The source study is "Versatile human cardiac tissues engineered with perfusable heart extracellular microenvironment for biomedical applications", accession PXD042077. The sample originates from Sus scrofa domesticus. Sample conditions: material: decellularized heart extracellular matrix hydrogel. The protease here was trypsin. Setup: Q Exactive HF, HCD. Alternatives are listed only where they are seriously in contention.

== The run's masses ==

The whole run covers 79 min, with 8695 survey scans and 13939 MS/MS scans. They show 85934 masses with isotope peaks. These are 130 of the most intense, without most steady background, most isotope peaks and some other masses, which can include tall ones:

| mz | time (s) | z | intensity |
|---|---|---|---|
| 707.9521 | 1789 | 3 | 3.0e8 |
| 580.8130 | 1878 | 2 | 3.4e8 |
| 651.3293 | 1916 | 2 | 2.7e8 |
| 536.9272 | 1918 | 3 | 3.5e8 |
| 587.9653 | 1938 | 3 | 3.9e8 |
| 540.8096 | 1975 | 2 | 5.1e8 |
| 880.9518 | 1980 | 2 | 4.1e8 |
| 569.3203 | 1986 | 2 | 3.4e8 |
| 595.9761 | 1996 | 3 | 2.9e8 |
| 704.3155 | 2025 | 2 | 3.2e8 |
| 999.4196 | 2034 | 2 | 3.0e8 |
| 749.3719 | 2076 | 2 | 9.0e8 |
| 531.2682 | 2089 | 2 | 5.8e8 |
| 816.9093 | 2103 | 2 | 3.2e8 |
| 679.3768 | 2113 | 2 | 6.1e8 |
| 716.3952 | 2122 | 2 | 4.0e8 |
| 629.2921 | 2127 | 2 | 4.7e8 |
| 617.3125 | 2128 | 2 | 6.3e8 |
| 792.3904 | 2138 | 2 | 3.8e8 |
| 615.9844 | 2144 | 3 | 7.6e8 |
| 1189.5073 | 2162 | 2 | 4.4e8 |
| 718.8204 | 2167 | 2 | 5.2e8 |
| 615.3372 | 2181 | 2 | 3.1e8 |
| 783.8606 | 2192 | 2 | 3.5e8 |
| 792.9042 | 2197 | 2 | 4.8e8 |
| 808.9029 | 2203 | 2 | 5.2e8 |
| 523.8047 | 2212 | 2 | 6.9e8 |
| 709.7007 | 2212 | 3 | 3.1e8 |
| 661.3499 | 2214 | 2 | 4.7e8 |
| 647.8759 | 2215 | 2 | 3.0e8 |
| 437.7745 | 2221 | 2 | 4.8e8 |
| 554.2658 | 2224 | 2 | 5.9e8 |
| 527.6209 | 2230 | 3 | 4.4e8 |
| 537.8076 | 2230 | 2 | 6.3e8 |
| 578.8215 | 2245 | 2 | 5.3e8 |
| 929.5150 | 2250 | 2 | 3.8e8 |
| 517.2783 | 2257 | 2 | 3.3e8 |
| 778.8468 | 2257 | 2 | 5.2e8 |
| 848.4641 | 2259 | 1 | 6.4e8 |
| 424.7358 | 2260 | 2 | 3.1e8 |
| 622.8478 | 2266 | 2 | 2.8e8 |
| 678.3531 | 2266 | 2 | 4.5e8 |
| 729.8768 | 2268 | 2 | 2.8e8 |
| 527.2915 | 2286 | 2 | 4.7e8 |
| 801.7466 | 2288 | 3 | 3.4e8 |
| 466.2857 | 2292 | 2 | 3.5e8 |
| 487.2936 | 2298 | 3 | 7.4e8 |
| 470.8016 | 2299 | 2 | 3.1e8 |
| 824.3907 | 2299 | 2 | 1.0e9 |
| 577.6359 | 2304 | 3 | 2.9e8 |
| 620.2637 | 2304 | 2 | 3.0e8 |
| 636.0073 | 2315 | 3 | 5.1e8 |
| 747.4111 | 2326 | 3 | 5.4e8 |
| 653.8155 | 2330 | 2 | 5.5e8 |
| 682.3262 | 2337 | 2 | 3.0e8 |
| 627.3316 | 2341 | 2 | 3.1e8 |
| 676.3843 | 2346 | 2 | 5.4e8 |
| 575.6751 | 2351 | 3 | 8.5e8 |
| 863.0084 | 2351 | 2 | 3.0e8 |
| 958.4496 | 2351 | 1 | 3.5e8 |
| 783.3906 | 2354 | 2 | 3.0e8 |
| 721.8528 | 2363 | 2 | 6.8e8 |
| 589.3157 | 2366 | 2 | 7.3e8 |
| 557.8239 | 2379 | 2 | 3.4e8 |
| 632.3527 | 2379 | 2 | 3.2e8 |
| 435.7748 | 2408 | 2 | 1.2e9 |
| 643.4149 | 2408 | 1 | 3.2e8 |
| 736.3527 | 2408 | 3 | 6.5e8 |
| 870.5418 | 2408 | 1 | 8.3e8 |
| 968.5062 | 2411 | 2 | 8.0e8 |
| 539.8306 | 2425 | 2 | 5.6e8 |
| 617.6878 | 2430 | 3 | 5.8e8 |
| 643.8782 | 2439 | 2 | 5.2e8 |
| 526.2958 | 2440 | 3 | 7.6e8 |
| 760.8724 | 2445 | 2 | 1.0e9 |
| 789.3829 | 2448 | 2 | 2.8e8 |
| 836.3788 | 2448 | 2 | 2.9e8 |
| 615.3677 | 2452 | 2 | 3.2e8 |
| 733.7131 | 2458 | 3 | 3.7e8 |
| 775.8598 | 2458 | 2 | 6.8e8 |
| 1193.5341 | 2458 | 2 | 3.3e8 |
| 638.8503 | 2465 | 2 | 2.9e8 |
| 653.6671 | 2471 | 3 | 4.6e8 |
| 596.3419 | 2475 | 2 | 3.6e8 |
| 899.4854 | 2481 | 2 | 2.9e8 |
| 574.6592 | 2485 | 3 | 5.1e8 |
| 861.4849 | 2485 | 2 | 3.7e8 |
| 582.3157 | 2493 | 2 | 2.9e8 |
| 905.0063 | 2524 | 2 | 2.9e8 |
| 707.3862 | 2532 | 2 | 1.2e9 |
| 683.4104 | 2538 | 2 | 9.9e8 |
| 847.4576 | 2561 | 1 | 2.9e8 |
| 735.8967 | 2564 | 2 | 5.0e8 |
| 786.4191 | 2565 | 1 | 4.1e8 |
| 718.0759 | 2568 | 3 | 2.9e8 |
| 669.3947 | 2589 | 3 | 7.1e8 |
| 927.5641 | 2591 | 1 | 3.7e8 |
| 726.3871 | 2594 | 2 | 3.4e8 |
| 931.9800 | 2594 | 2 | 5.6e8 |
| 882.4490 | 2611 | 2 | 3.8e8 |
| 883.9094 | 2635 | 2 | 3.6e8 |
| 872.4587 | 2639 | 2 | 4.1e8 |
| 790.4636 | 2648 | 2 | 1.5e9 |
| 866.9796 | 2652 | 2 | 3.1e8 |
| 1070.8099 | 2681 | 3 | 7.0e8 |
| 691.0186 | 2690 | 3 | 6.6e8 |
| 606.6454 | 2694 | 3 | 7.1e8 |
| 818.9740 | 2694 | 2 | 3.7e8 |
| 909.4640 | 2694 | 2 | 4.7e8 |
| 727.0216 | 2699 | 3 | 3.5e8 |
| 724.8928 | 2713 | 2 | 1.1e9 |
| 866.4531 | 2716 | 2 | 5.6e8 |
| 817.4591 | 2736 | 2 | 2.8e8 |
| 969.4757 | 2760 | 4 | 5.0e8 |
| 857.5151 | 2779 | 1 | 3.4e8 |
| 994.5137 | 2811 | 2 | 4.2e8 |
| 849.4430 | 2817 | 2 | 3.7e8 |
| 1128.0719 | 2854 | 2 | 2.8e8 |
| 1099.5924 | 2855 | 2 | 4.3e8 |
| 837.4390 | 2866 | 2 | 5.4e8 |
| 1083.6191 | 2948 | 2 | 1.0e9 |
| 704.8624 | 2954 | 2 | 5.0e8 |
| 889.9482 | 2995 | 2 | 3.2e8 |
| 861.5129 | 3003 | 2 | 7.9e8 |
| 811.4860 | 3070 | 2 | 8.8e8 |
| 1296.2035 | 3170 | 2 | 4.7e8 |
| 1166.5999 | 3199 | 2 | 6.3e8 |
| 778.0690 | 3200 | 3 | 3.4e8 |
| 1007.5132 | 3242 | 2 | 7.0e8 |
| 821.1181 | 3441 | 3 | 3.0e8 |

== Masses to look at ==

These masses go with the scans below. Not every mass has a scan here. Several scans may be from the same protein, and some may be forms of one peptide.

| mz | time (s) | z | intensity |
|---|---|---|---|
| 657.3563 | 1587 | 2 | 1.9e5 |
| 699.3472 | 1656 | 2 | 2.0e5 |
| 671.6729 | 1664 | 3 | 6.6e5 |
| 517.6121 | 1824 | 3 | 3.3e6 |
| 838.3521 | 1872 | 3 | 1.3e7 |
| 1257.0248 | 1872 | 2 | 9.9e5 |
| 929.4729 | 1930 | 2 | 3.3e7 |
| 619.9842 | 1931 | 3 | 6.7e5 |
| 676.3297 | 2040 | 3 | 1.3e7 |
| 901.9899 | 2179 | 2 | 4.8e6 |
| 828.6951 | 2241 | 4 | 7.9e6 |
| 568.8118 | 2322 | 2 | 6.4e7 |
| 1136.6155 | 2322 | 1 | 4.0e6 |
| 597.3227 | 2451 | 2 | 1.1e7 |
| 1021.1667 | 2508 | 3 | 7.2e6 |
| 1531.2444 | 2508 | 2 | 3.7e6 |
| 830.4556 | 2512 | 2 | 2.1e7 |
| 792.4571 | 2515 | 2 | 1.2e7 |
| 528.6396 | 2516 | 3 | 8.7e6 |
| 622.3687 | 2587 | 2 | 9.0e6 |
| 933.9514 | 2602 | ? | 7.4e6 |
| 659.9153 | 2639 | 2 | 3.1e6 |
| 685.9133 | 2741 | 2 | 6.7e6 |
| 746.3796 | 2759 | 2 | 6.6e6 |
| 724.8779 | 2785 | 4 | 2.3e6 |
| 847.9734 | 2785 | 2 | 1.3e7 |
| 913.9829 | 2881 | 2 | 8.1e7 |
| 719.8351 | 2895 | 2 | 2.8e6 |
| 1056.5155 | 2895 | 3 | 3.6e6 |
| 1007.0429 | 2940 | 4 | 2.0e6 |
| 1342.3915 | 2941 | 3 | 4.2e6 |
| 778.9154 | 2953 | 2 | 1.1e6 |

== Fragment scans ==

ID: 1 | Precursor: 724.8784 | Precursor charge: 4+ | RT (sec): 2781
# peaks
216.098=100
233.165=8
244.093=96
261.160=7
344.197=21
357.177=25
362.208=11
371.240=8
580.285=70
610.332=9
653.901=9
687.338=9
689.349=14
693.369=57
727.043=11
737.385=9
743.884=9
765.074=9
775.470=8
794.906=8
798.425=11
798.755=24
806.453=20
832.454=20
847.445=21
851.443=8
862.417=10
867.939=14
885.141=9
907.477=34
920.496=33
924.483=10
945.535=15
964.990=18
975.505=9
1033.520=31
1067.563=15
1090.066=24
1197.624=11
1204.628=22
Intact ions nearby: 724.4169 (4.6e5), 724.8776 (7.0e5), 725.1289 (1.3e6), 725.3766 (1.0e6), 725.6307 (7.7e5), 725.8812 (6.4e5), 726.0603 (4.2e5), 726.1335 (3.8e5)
Candidates, best first: {"[+57.0215]-DALFTILHDLRPQDHFNIIGFSNR": 0.65}
Annotated peaks:
216.098 → a2+
244.093 → b2+
580.285 → y5+
693.369 → y6+
907.477 → y15++
920.496 → y8+
1033.520 → y17++
357.177 → b3+
798.755 → y20+++ isotope
1090.066 → y18++
1204.628 → y10+
344.197 → int. LFT-H2O
847.445 → y21+++
806.453 → y7+
964.990 → y16++
1067.563 → y9+
689.349 → y17+++
727.043 → y18+++
362.208 → int. LFT
798.425 → y20+++
885.141 → y22+++
233.165 → int. LF-CO
261.160 → int. LF

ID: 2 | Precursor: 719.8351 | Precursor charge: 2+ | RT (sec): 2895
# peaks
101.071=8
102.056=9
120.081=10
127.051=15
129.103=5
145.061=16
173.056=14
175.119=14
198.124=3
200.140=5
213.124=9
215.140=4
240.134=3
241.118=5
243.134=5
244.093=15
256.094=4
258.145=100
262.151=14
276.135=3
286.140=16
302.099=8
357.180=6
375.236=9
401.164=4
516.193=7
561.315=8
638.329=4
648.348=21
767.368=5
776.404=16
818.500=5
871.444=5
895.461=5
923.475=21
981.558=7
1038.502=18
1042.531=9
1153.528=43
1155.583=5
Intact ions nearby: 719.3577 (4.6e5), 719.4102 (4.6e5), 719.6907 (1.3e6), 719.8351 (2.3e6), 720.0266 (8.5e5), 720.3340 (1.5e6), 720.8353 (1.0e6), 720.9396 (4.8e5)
Candidates, best first: {"[+57.0215]-DLDDFQSWLSR": 0.85}
Annotated peaks:
258.145 → a2+
1153.528 → y9+
648.348 → y5+
923.475 → y7+
1038.502 → y8+
776.404 → y6+
286.140 → b2+
145.061 → a1+
173.056 → b1+
175.119 → y1+
262.151 → y2+
120.081 → imm F
375.236 → y3+
101.071 → imm Q
561.315 → y4+
516.193 → b4+
401.164 → b3+
276.135 → int. FQ

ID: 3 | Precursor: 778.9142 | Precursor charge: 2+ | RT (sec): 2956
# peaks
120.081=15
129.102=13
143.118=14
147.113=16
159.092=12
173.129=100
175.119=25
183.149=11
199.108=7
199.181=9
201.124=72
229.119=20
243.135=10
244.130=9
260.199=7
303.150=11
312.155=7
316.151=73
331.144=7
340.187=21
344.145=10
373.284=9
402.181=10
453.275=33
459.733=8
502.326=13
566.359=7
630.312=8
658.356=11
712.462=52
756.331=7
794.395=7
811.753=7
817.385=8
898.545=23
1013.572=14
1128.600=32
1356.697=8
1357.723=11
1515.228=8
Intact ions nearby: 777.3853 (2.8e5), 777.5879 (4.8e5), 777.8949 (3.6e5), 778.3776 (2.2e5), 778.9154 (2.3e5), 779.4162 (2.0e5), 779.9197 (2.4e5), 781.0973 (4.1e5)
Candidates, best first: {"SLDLDDWPIELIK": 0.99}
Annotated peaks:
173.129 → a2+
316.151 → b3+
201.124 → b2+
712.462 → y6+
453.275 → int. PIEL
1128.600 → y9+
898.545 → y7+
340.187 → int. PIE
229.119 → int. LD
147.113 → y1+
1013.572 → y8+
502.326 → y4+
129.102 → y1-H2O+
159.092 → imm W
243.135 → int. IE
344.145 → int. DLD
373.284 → y3+
1356.697 → y11+
566.359 → int. PIELI
260.199 → y2+

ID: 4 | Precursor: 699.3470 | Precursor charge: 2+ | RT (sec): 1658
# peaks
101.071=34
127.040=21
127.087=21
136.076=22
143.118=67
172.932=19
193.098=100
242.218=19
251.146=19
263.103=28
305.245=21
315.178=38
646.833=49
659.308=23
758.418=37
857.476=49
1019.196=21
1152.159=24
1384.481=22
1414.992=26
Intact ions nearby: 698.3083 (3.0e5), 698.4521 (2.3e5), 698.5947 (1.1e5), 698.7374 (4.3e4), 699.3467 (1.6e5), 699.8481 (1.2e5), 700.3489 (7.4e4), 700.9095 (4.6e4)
Candidates, best first: unassigned

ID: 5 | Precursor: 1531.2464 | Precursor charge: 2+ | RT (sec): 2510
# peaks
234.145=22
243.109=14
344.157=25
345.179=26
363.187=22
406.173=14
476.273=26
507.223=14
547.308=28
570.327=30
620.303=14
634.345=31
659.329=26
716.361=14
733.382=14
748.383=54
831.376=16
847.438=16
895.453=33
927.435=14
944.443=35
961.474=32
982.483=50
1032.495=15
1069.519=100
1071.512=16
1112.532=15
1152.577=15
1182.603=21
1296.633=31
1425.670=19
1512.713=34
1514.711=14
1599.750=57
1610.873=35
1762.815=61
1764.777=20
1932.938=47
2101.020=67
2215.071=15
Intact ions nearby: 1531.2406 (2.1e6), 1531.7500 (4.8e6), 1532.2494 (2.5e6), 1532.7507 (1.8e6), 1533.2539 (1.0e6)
Candidates, best first: {"IITNQYNNPAGLYSSENISSFNSALESK": 0.99}
Annotated peaks:
1069.519 → y10+
2101.020 → y20+
1762.815 → y16+
1599.750 → y15+
748.383 → y7+
982.483 → y9+
1932.938 → y18+
944.443 → b8-NH3+
1512.713 → y14+
895.453 → y8+
961.474 → b8+
634.345 → y6+
1296.633 → y12+
570.327 → b5+
547.308 → y5+
345.179 → y3-H2O+
476.273 → y4+
344.157 → int. TNQ
234.145 → y2+
363.187 → y3+
1182.603 → y11+
1425.670 → y13+
847.438 → b7+
1112.532 → b10-NH3+
2215.071 → y21+
243.109 → int. NQ
507.223 → int. TNQY
733.382 → b6+
406.173 → int. NQY
716.361 → b6-NH3+

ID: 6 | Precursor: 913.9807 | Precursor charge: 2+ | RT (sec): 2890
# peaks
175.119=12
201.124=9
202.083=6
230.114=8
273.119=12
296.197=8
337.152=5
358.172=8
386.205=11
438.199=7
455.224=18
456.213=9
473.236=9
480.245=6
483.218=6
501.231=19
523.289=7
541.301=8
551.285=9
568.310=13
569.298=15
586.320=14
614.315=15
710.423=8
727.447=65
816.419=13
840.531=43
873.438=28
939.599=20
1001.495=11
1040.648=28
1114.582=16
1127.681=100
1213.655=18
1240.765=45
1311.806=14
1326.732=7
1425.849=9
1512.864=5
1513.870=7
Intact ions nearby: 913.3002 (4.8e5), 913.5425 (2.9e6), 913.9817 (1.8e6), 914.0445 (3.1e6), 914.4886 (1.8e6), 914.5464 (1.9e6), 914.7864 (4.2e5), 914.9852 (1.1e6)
Candidates, best first: {"[+42.0106]-TTQQIVLQGPGPWGFR": 0.90}
Annotated peaks:
873.438 → y8+
501.231 → b4+
1213.655 → y11+
1114.582 → y10+
614.315 → b5+
816.419 → y7+
175.119 → y1+
1001.495 → y9+
473.236 → a4+
358.172 → int. TQQ
1326.732 → y12+
483.218 → b4-H2O+
Probable co-eluting peptide: LSLSNAISTVLPLTQLR, 2+, precursor 913.54. Ions: b2+ 201.124, b6+ 586.320, y6+ 727.447, y7+ 840.531, y8+ 939.599, y9+ 1040.648, y10+ 1127.681, y11+ 1240.765, y12+ 1311.806, y13+ 1425.849

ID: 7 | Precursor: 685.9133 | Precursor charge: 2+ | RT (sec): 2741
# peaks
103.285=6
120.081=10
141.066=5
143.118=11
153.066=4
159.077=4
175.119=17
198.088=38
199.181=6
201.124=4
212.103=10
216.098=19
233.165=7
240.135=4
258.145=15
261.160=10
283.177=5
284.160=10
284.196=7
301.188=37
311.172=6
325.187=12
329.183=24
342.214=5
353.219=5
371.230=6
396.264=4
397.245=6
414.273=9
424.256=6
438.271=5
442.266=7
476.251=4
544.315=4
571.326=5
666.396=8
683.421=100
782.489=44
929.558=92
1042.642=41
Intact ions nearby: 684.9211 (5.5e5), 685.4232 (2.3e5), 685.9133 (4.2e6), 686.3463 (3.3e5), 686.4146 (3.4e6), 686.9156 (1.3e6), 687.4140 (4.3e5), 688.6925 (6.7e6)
Candidates, best first: {"ASGLLFVPNILAR": 0.99}
Annotated peaks:
683.421 → y6+
929.558 → y8+
782.489 → y7+
1042.642 → y9+
198.088 → b3-H2O+
301.188 → a4+
329.183 → b4+
216.098 → b3+
175.119 → y1+
258.145 → int. SGL
325.187 → int. PNI
261.160 → int. LF
120.081 → imm F
212.103 → int. PN
414.273 → a5+
666.396 → y6-NH3+
442.266 → b5+
233.165 → int. LF-CO
284.196 → int. GLL
424.256 → b5-H2O+
371.230 → int. SGLL
311.172 → b4-H2O+
342.214 → y6++
141.066 → b2-H2O+
571.326 → b6-H2O+
438.271 → int. PNIL
159.077 → b2+
240.135 → int. SGL-H2O

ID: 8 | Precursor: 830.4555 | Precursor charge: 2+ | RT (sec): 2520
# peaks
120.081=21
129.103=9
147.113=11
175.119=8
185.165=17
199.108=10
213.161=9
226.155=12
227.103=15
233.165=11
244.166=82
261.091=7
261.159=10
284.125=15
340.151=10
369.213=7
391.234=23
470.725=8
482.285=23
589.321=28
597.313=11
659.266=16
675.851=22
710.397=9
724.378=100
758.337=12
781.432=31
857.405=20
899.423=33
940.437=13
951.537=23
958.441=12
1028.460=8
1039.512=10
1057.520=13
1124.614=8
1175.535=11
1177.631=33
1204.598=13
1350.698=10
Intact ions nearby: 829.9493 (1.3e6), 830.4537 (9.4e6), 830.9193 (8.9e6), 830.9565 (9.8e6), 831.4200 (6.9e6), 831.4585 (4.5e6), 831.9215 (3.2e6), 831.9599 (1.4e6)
Candidates, best first: {"VIPPEGYDVVTVFPK": 0.90}
Annotated peaks:
724.378 → y13++
244.166 → y2+
391.234 → y3+
675.851 → y12++
120.081 → imm F
185.165 → a2+
659.266 → int. PPEGYD
284.125 → int. PEG
227.103 → int. PE
226.155 → y2-H2O+
147.113 → y1+
199.108 → int. PE-CO
1350.698 → y12+
129.103 → y1-H2O+
213.161 → b2+

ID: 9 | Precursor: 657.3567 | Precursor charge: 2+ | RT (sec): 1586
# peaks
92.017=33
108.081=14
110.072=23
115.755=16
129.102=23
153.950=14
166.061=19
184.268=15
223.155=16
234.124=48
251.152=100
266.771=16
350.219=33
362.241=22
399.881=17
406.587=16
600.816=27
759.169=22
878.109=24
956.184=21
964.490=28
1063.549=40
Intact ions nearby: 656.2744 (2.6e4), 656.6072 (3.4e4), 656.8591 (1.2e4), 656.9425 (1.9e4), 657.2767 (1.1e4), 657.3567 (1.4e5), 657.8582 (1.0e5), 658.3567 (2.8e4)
Candidates, best first: {"LHVEVTASN[+0.9840]SKK": 0.80}
Annotated peaks:
251.152 → b2+
350.219 → b3+
964.490 → y9+
600.816 → y11++
129.102 → y1-H2O+
110.072 → imm H
362.241 → y3+
223.155 → a2+

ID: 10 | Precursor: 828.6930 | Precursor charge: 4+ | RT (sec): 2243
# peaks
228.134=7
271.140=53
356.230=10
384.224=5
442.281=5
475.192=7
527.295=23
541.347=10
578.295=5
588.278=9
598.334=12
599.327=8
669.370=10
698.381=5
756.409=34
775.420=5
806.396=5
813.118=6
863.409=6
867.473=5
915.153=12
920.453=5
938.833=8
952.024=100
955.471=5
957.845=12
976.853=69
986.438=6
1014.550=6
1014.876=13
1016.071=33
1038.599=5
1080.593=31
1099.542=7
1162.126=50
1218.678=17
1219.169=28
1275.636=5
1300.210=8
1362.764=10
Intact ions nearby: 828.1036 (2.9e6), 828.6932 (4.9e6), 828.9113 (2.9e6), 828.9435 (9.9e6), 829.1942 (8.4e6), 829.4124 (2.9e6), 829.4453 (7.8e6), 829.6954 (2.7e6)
Candidates, best first: {"GVNIGGAGSYIYEKPSAERPQVTGPIEVPVAR": 0.90}
Annotated peaks:
952.024 → y18++
976.853 → y28+++
271.140 → b3+
1162.126 → y21++
1016.071 → y19++
1080.593 → y20++
1219.169 → y22++ isotope
1218.678 → y22++
1014.876 → y29+++ isotope
915.153 → y25+++
957.845 → y27+++
541.347 → y5+
1362.764 → y13+
356.230 → a4+
1300.210 → y23++
938.833 → y26+++
228.134 → int. NI
1014.550 → y29+++
384.224 → b4+
1038.599 → y10+
442.281 → y4+

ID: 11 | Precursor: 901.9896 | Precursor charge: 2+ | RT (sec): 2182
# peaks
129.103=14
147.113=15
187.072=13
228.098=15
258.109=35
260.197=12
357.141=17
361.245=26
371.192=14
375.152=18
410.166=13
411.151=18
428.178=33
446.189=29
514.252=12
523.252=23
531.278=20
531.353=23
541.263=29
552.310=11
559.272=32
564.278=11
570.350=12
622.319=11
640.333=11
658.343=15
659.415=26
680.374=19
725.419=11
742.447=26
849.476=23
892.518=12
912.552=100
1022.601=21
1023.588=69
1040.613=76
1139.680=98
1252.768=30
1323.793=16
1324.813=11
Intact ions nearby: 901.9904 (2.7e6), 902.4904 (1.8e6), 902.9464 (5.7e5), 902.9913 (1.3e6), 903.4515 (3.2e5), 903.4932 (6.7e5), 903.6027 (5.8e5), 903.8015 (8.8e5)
Candidates, best first: {"STGEALVQGLM[+57.0215]GAAVTLK": 0.70}
Annotated peaks:
258.109 → int. GEA
428.178 → b5-H2O+
559.272 → b6+
541.263 → b6-H2O+
446.189 → b5+
361.245 → y3+
659.415 → y7+
531.353 → y5+
849.476 → y17-H2O++
531.278 → a6+
375.152 → b4+
357.141 → b4-H2O+
228.098 → b3-H2O+
147.113 → y1+
658.343 → b7+
129.103 → y1-H2O+
371.192 → int. GEAL
260.197 → y2+
640.333 → b7-H2O+

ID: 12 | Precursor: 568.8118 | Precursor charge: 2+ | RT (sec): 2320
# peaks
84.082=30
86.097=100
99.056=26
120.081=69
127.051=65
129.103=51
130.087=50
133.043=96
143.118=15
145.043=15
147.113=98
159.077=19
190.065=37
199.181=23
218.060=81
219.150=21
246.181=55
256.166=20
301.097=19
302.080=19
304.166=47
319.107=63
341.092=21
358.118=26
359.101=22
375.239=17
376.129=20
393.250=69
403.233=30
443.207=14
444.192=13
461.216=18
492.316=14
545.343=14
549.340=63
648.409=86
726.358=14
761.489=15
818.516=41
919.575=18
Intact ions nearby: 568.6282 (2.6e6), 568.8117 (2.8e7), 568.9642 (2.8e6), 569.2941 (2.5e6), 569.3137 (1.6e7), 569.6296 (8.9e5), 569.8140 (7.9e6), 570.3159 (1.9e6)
Candidates, best first: {"C[+57.0215]GTGIVGVFVK": 0.99}
Annotated peaks:
86.097 → imm L/I
147.113 → y1+
133.043 → a1+
648.409 → y6+
218.060 → b2+
120.081 → imm F
393.250 → y3+
549.340 → y5+
319.107 → b3+
246.181 → y2+
129.103 → y1-H2O+
130.087 → y1-NH3+
304.166 → int. GVF
818.516 → y8+
190.065 → a2+
403.233 → int. VGVF
84.082 → imm K-NH3
358.118 → b4-H2O+
256.166 → int. VGV
376.129 → b4+
301.097 → b3-H2O+
159.077 → int. GT
375.239 → y3-H2O+
761.489 → y7+
492.316 → y4+
726.358 → b8-H2O+

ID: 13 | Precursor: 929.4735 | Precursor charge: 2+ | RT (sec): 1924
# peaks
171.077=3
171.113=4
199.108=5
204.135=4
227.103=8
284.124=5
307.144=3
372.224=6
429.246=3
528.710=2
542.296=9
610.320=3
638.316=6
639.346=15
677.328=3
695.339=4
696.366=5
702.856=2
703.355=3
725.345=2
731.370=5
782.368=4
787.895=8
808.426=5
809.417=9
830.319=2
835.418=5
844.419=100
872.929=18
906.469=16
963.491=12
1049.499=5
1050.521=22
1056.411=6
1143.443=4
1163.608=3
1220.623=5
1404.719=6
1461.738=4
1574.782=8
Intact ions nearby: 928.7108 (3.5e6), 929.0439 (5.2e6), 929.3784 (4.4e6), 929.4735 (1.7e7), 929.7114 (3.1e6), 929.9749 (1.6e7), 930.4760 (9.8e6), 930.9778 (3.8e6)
Candidates, best first: {"IGP[+15.9949]P[+15.9949]GPSGISGPP[+15.9949]GPP[+15.9949]GPAGK": 0.90}
Annotated peaks:
844.419 → y19++
1050.521 → y12+
872.929 → y20++
906.469 → y10+
639.346 → y7+
963.491 → y11+
809.417 → y9+
542.296 → y6+
787.895 → y18++
1574.782 → y18+
227.103 → int. P[+15.9949]P[+15.9949]
372.224 → y4+
638.316 → b7+
1404.719 → y16+
731.370 → y17++
696.366 → y8+
1220.623 → y14+
199.108 → int. P[+15.9949]P[+15.9949]-CO
808.426 → b9+
284.124 → int. GP[+15.9949]P[+15.9949]
835.418 → y19-H2O++
204.135 → y2+
1461.738 → y17+
695.339 → b8+
171.113 → b2+
610.320 → a7+
429.246 → y5+
1163.608 → y13+
677.328 → b8-H2O+
703.355 → y16++ isotope
171.077 → int. GP[+15.9949]
702.856 → y16++

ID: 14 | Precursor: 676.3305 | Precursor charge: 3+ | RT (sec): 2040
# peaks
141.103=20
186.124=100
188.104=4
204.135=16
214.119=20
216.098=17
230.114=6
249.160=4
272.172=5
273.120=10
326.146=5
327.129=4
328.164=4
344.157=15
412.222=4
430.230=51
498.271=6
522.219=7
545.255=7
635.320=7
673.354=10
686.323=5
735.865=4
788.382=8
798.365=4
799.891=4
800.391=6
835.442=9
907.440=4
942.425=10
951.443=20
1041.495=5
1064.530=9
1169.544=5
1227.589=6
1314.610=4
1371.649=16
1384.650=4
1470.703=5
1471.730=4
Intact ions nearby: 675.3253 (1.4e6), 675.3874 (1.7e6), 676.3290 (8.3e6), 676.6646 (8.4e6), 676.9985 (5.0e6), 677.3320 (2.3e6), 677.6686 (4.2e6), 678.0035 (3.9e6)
Candidates, best first: {"[+57.0215]-GVNTGAVGSYIYDKDPEGK": 0.70}
Annotated peaks:
186.124 → a2+
430.230 → y4+
951.443 → y8+
214.119 → b2+
216.098 → int. NT
204.135 → y2+
1371.649 → y12+
344.157 → int. NTGA
273.120 → int. NTG
673.354 → y6+
1064.530 → y9+
788.382 → y7+
545.255 → y5+
522.219 → int. YDKD
230.114 → int. TGA
1227.589 → y10+
800.391 → b9+
686.323 → y12++
1470.703 → y13+
328.164 → b3+
188.104 → int. NT-CO
799.891 → y15++
907.440 → y17++
735.865 → y13++
1314.610 → y11+
412.222 → y4-H2O+

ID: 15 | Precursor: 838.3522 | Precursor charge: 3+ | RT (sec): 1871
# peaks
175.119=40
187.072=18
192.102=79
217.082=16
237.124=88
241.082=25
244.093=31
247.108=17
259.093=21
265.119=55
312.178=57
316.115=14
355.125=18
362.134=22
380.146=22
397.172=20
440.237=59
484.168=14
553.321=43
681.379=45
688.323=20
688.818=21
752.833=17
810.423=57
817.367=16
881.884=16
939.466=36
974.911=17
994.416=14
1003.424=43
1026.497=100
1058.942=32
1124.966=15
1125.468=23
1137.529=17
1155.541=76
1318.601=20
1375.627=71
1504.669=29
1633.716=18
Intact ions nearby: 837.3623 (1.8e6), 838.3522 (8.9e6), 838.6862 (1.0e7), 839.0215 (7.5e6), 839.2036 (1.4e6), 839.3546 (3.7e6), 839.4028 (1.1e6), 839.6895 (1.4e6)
Candidates, best first: {"YTDQGGEEEEGYESEEQLQHR": 0.99}
Annotated peaks:
1026.497 → y8+
237.124 → a2+
1155.541 → y9+
1375.627 → y11+
440.237 → y3+
312.178 → y2+
810.423 → y6+
265.119 → b2+
681.379 → y5+
1003.424 → y17++
553.321 → y4+
175.119 → y1+
939.466 → y7+
1058.942 → y18-NH3++
244.093 → int. DQ
1504.669 → y12+
241.082 → int. EE-H2O
1125.468 → y19++ isotope
362.134 → b3-H2O+
380.146 → b3+
259.093 → int. EE
688.323 → y11++
1318.601 → y10+
1633.716 → y13+
187.072 → int. GE
247.108 → b2-H2O+
974.911 → y16++
1137.529 → y9-H2O+
752.833 → y12++
881.884 → y14++
817.367 → y13++
217.082 → int. TD
1124.966 → y19++
994.416 → y17-H2O++
316.115 → int. GEE

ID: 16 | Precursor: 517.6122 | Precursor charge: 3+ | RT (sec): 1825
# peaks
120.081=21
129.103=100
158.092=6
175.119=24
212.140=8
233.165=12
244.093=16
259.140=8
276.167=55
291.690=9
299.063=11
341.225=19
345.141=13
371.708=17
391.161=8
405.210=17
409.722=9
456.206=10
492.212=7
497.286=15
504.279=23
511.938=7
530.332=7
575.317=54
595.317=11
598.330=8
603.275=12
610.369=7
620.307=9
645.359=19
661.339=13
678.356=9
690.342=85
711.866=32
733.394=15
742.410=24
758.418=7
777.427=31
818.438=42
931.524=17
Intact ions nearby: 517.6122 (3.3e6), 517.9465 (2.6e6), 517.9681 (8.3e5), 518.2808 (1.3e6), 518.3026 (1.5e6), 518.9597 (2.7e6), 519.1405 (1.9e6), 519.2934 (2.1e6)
Candidates, best first: {"KTDQFLKDAVETR": 0.99}
Annotated peaks:
690.342 → y6+
276.167 → y2+
575.317 → y5+
818.438 → y7+
711.866 → y12++
175.119 → y1+
504.279 → y4+
120.081 → imm F
931.524 → y8+
405.210 → y3+
244.093 → int. DQ
733.394 → b6+
345.141 → int. TDQ
661.339 → y11++
603.275 → b5-NH3+
595.317 → y10-NH3++
456.206 → b4-NH3+
620.307 → b5+
409.722 → y7++
259.140 → y2-NH3+
391.161 → int. DQF
212.140 → b2-H2O+
511.938 → precursor-NH3+++
492.212 → int. TDQF
158.092 → y1-NH3+

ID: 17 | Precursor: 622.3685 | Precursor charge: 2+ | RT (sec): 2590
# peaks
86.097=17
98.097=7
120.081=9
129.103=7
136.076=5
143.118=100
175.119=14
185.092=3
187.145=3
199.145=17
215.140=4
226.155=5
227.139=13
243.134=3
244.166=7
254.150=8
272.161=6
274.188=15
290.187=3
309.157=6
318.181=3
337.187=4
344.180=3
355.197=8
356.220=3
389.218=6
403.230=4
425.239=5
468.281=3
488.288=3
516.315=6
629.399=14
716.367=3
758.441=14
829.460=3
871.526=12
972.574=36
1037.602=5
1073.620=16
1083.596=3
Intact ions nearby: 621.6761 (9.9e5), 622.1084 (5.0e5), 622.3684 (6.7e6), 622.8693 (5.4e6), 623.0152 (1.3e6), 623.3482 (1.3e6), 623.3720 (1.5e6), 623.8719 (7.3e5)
Candidates, best first: no confident match

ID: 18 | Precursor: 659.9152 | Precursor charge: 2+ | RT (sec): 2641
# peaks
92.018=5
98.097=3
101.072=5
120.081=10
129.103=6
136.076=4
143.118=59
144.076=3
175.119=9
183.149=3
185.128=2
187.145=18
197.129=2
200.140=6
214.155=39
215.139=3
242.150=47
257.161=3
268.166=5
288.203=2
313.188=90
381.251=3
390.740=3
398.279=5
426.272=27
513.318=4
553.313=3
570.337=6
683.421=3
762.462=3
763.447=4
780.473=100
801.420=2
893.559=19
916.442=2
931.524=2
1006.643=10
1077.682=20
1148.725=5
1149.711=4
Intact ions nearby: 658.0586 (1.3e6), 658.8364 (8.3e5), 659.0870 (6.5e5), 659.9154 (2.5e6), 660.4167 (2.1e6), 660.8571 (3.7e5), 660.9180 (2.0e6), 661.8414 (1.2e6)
Candidates, best first: {"[+57.0215]-LAALLPLGPGALR": 0.90}
Annotated peaks:
780.473 → y8+
313.188 → b3+
143.118 → a1+
242.150 → b2+
214.155 → a2+
426.272 → b4+
1077.682 → y11+
893.559 → y9+
1006.643 → y10+
175.119 → y1+
570.337 → y6+
1148.725 → y12+
398.279 → a4+
268.166 → int. PLG
763.447 → y8-NH3+
513.318 → y5+
683.421 → y7+
553.313 → y6-NH3+
381.251 → int. LPLG
390.740 → y8++
185.128 → int. AL
288.203 → y2+

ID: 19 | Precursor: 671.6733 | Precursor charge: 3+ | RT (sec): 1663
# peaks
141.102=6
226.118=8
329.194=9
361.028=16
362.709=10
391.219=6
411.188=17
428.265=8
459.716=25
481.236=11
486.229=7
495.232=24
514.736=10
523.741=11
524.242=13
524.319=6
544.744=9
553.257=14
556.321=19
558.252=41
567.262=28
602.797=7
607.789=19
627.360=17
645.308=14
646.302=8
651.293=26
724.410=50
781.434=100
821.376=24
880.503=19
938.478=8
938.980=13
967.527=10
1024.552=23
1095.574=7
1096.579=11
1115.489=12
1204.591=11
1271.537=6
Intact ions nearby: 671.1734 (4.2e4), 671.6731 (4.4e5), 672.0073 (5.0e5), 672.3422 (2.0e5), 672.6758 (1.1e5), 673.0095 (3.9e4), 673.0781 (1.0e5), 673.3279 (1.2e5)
Candidates, best first: {"HGNRGEP[+15.9949]GPAGSVGPAGAVGPR": 0.75}
Annotated peaks:
781.434 → y9+
724.410 → y8+
558.252 → b12-H2O++
567.262 → b12++
651.293 → b6+
459.716 → b9++
495.232 → b10++
821.376 → b8+
1024.552 → y12+
556.321 → y6+
607.789 → b13-H2O++
880.503 → y10+
627.360 → y7+
411.188 → b8++
645.308 → b14++
938.980 → y21++ isotope
524.242 → b11++ isotope
1115.489 → b12-H2O+
523.741 → b11++
362.709 → y8++
514.736 → b11-H2O++
967.527 → y11+
329.194 → y3+
428.265 → y4+
938.478 → y21++
226.118 → int. GPA
486.229 → b10-H2O++
1095.574 → y13+
391.219 → y9++

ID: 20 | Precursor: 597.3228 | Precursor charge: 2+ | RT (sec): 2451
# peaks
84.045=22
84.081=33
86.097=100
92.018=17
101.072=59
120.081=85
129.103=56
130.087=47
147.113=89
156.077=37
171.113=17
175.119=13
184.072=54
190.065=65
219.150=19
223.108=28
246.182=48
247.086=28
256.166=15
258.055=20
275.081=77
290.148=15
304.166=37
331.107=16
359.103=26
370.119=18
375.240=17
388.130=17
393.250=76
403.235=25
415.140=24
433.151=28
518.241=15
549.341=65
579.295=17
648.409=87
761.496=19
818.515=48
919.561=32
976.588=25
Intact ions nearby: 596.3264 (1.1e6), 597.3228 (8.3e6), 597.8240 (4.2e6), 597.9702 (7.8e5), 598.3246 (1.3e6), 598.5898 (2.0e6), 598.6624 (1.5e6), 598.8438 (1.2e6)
Against scan 12, the neutral mass is about 57.02 Da heavier. The peaks in common include scan 12's y1+, y2+, y3+, y5+, y6+, y7+ and y8+. Moved by the same mass: that scan's b2+ to 275.081, b4+ to 433.151.
Candidates, best first: {"[+57.0215]-C[+57.0215]GTGIVGVFVK": 0.90}
Annotated peaks:
86.097 → imm L/I
147.113 → y1+
648.409 → y6+
120.081 → imm F
275.081 → b2+
393.250 → y3+
549.341 → y5+
190.065 → a1+
129.103 → y1-H2O+
246.182 → y2+
818.515 → y8+
130.087 → y1-NH3+
304.166 → int. GVF
84.081 → imm K-NH3
919.561 → y9+
433.151 → b4+
247.086 → a2+
403.235 → int. VGVF
976.588 → y10+
415.140 → b4-H2O+
761.496 → y7+
375.240 → y3-H2O+
171.113 → int. GI
256.166 → int. VGV

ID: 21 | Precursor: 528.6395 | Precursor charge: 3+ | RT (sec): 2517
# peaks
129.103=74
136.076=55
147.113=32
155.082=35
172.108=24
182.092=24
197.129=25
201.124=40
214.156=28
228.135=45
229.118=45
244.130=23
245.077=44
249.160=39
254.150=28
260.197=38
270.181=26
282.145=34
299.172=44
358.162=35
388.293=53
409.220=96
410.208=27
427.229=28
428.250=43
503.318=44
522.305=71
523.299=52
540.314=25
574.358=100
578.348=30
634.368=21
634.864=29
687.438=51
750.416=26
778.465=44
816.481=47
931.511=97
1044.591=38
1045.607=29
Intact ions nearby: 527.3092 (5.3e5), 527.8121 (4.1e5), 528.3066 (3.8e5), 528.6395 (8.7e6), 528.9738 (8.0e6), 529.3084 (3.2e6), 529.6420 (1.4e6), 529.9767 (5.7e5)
Candidates, best first: {"QAVQILDELADKLK": 0.99}
Annotated peaks:
574.358 → y5+
931.511 → y8+
409.220 → b4-H2O+
129.103 → y1-H2O+
522.305 → b5-H2O+
388.293 → y3+
687.438 → y6+
816.481 → y7+
229.118 → int. LD
228.135 → int. VQ
245.077 → int. DE
299.172 → b3+
503.318 → y4+
428.250 → int. LADK
201.124 → int. LD-CO
260.197 → y2+
1044.591 → y9+
358.162 → int. LDE
282.145 → b3-NH3+
147.113 → y1+
634.864 → y11-NH3++
427.229 → b4+
410.208 → b4-NH3+
750.416 → b7-H2O+
540.314 → b5+
172.108 → a2+
182.092 → b2-H2O+
244.130 → int. DK
634.368 → y11-H2O++

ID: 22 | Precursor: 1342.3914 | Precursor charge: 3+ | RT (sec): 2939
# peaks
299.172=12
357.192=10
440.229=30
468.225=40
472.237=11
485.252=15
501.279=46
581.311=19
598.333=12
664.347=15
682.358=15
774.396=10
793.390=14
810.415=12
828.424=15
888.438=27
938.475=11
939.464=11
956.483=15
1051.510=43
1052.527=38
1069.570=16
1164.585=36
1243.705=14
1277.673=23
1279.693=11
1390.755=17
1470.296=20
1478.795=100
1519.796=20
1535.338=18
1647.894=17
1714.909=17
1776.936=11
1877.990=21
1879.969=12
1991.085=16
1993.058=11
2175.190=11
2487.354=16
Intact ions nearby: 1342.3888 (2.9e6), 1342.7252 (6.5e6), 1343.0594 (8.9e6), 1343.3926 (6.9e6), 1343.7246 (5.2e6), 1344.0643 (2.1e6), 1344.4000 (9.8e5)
Candidates, best first: {"QIGWLTEQLPSGGTAPTLALLTEKELLLYNC[+57.0215]LPQTR": 0.99}
Annotated peaks:
1478.795 → y27++
501.279 → y4+
1051.510 → y8+
468.225 → b4-NH3+
1164.585 → y9+
888.438 → y7+
1277.673 → y10+
1877.990 → y15+
1519.796 → y12+
1470.296 → y27-NH3++
581.311 → b5-NH3+
1535.338 → y28++
1647.894 → y13+
1390.755 → y11+
1069.570 → b9+
682.358 → b6-NH3+
485.252 → b4+
828.424 → b7+
956.483 → b8+
810.415 → b7-H2O+
299.172 → b3+
598.333 → b5+
938.475 → b8-H2O+
2175.190 → y18+
1776.936 → y14+
939.464 → b8-NH3+
357.192 → int. IGW
774.396 → y6+

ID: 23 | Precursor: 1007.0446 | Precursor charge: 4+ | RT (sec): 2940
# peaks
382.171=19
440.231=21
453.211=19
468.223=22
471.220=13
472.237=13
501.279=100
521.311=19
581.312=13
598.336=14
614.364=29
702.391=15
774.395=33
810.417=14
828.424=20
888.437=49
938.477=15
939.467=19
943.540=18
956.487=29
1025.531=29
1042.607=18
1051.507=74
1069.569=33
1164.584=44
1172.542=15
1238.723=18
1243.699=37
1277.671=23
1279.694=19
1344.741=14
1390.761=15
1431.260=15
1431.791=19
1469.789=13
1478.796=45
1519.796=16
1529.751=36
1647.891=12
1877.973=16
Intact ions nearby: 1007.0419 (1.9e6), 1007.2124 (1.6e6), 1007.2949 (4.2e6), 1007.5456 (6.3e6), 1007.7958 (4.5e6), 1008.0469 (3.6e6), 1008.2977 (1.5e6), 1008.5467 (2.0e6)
The same neutral mass as scan 22, at another charge and at about the same time. The peaks in common include that scan's y8+, y9+, y10+, y11+, y12+, y13+, y15+ and y27++.
Candidates, best first: {"QIGWLTEQLPSGGTAPTLALLTEKELLLYNC[+57.0215]LPQTR": 0.90}
Annotated peaks:
501.279 → y4+
1051.507 → y8+
888.437 → y7+
1478.796 → y27++
1164.584 → y9+
1243.699 → y21++
1069.569 → b9+
774.395 → y6+
956.487 → b8+
614.364 → y5+
1277.671 → y10+
468.223 → b4-NH3+
828.424 → b7+
939.467 → b8-NH3+
1519.796 → y12+
1877.973 → y15+
1390.761 → y11+
938.477 → b8-H2O+
598.336 → b5+
810.417 → b7-H2O+
471.220 → int. PSGGTA
581.312 → b5-NH3+
1469.789 → y27-H2O++
1647.891 → y13+

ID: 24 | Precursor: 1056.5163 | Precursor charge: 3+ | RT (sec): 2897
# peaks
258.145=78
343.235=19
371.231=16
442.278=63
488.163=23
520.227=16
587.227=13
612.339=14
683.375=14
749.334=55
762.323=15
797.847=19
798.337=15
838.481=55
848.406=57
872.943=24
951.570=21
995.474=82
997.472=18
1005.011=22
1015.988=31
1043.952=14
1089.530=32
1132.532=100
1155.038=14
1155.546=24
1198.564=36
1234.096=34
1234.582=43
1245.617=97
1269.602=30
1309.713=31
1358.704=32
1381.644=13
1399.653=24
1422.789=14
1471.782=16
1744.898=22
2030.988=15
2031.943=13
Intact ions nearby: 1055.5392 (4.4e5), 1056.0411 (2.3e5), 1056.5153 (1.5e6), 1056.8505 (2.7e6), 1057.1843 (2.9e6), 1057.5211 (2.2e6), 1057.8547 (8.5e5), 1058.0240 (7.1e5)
Candidates, best first: {"SLGLSTAAASMFGNDGSELILHFVTQC[+57.0215]NAR": 0.99}
Annotated peaks:
1132.532 → y9+
1245.617 → y10+
995.474 → y8+
258.145 → b3+
848.406 → y7+
749.334 → y6+
1198.564 → y21++
1234.096 → y22++
1089.530 → y19++
1358.704 → y11+
1015.988 → y18++
1269.602 → y23++
1155.546 → y20++ isotope
872.943 → y15++
1744.898 → y15+
343.235 → a4+
1471.782 → y12+
520.227 → y4+
371.231 → b4+
2030.988 → y18+
683.375 → b8-H2O+
1155.038 → y20++
612.339 → b7-H2O+

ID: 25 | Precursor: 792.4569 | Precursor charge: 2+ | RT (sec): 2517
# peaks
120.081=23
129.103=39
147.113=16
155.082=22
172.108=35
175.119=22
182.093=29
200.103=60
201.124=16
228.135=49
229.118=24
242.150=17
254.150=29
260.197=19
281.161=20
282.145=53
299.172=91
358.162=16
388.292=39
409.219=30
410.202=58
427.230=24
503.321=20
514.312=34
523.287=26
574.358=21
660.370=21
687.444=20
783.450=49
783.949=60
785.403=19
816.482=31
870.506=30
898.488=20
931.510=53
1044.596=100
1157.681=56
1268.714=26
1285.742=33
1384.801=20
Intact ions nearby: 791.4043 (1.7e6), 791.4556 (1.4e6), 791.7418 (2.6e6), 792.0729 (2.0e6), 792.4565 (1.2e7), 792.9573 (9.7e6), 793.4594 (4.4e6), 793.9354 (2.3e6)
The same neutral mass as scan 21, at another charge and at about the same time. Recurring here: that scan's y2+, y3+, y4+, y5+, y6+, y7+, y8+ and y9+.
Candidates, best first: {"QAVQILDELADKLK": 0.99}
Annotated peaks:
1044.596 → y9+
299.172 → b3+
783.949 → precursor-NH3++
200.103 → b2+
410.202 → b4-NH3+
1157.681 → y10+
282.145 → b3-NH3+
931.510 → y8+
783.450 → precursor-H2O++
228.135 → int. VQ
388.292 → y3+
129.103 → y1-H2O+
172.108 → a2+
1285.742 → y11+
816.482 → y7+
409.219 → b4-H2O+
182.093 → b2-H2O+
1268.714 → y11-NH3+
523.287 → b5-NH3+
427.230 → b4+
229.118 → int. LD
574.358 → y5+
503.321 → y4+
687.444 → y6+
281.161 → b3-H2O+
1384.801 → y12+
260.197 → y2+
242.150 → int. QI
358.162 → int. LDE
201.124 → int. LD-CO
147.113 → y1+

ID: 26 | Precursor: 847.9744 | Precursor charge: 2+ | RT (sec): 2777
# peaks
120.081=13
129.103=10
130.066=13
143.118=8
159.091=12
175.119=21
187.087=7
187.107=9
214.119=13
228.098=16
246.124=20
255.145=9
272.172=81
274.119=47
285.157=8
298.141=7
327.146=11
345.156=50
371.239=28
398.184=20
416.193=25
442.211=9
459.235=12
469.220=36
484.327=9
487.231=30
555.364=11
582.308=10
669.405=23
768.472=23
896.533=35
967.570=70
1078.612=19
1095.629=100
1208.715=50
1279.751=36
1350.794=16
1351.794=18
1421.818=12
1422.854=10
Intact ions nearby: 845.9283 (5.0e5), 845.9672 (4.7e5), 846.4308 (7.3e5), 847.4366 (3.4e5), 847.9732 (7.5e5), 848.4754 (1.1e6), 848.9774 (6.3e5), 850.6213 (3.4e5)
Candidates, best first: {"SWAAAIQAQVNALVPR": 0.99}
Annotated peaks:
1095.629 → y10+
272.172 → y2+
967.570 → y9+
1208.715 → y11+
345.156 → b3+
274.119 → b2+
469.220 → b5-H2O+
1279.751 → y12+
896.533 → y8+
487.231 → b5+
371.239 → y3+
416.193 → b4+
768.472 → y7+
669.405 → y6+
175.119 → y1+
398.184 → b4-H2O+
246.124 → a2+
1078.612 → y10-NH3+
1351.794 → y13+ isotope
1350.794 → y13+
214.119 → int. VN
159.091 → imm W
1421.818 → y14+
459.235 → a5+
327.146 → b3-H2O+
555.364 → y5+
582.308 → b6-H2O+
484.327 → y4+
255.145 → y2-NH3+
285.157 → int. VNA

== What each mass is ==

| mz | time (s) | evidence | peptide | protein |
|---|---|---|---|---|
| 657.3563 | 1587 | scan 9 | LHVEVTASN[+0.9840]SKK (uncertain) | ITIH5, if the peptide is right |
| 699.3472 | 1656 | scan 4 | unknown | - |
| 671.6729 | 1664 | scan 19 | HGNRGEP[+15.9949]GPAGSVGPAGAVGPR (uncertain) | COL1A2, if the peptide is right |
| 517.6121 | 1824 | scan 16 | KTDQFLKDAVETR | Ubiquinone biosynthesis protein (A0A8D1WYD6) |
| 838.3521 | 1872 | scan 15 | YTDQGGEEEEGYESEEQLQHR | Ubiquinone biosynthesis protein (A0A8D1WYD6) |
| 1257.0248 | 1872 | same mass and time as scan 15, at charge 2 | YTDQGGEEEEGYESEEQLQHR | Ubiquinone biosynthesis protein (A0A8D1WYD6) |
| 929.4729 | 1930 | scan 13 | IGP[+15.9949]P[+15.9949]GPSGISGPP[+15.9949]GPP[+15.9949]GPAGK | COL1A2 |
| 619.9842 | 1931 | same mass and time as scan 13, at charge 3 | IGP[+15.9949]P[+15.9949]GPSGISGPP[+15.9949]GPP[+15.9949]GPAGK | COL1A2 |
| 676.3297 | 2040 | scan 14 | [+57.0215]-GVNTGAVGSYIYDKDPEGK (uncertain) | Cysteine-rich protein 2 (A0A8D1Z818), if the peptide is right |
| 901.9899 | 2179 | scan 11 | STGEALVQGLM[+57.0215]GAAVTLK (uncertain) | Ubiquinone biosynthesis protein (A0A8D1WYD6), if the peptide is right |
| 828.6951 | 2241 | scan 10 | GVNIGGAGSYIYEKPSAERPQVTGPIEVPVAR | Cysteine-rich protein 2 (A0A8D1Z818) |
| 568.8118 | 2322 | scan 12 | C[+57.0215]GTGIVGVFVK | PDLIM1 |
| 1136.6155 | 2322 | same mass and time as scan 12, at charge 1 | C[+57.0215]GTGIVGVFVK | PDLIM1 |
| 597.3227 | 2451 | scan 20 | [+57.0215]-C[+57.0215]GTGIVGVFVK | PDLIM1 |
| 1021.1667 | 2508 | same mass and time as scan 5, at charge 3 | IITNQYNNPAGLYSSENISSFNSALESK | PDLIM1 |
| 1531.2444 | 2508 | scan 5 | IITNQYNNPAGLYSSENISSFNSALESK | PDLIM1 |
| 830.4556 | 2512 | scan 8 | VIPPEGYDVVTVFPK | PDLIM1 |
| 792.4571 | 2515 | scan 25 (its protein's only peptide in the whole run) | QAVQILDELADKLK | Endophilin-A2 (A0A8D0Z3F9) (rests on one peptide) |
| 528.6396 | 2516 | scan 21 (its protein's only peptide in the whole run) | QAVQILDELADKLK | Endophilin-A2 (A0A8D0Z3F9) (rests on one peptide) |
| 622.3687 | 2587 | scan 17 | unknown | - |
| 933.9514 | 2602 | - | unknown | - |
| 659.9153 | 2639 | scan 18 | [+57.0215]-LAALLPLGPGALR | von Willebrand factor A domain containing 1 (A0A4X1WAA7) |
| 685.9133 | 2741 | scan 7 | ASGLLFVPNILAR | ENDOG |
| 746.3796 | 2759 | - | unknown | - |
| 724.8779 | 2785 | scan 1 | [+57.0215]-DALFTILHDLRPQDHFNIIGFSNR (uncertain) | ITIH5, if the peptide is right |
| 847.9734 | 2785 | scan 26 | SWAAAIQAQVNALVPR | SNTA1 |
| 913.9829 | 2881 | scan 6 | [+42.0106]-TTQQIVLQGPGPWGFR | PDLIM1 |
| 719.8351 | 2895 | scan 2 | [+57.0215]-DLDDFQSWLSR | Spectrin beta chain (A0A480YNX2) |
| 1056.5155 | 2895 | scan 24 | SLGLSTAAASMFGNDGSELILHFVTQC[+57.0215]NAR | Ubiquinone biosynthesis protein (A0A8D1WYD6) |
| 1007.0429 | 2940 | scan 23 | QIGWLTEQLPSGGTAPTLALLTEKELLLYNC[+57.0215]LPQTR | SNTA1 |
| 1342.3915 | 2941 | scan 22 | QIGWLTEQLPSGGTAPTLALLTEKELLLYNC[+57.0215]LPQTR | SNTA1 |
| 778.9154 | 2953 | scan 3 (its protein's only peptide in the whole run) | SLDLDDWPIELIK | AGAP1 (rests on one peptide) |

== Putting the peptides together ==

- Scans 5, 6, 8, 12 and 20: 4 peptides of PDZ and LIM domain 1 (PDLIM1, A0A8D1IC98). These scans cover residues 173-188, 310-337, 434-444 and 486-500 of its 500 residues.
- Scans 15, 16 and 24: 3 peptides of Ubiquinone biosynthesis protein (A0A8D1WYD6). These scans cover residues 177-197, 222-251 and 272-284 of its 413 residues. Scan 11 may belong here too.
- Scans 22, 23 and 26: 2 peptides of Alpha-1-syntrophin (SNTA1, A0A8D1HFF0). These scans cover residues 259-274 and 296-331 of its 1071 residues.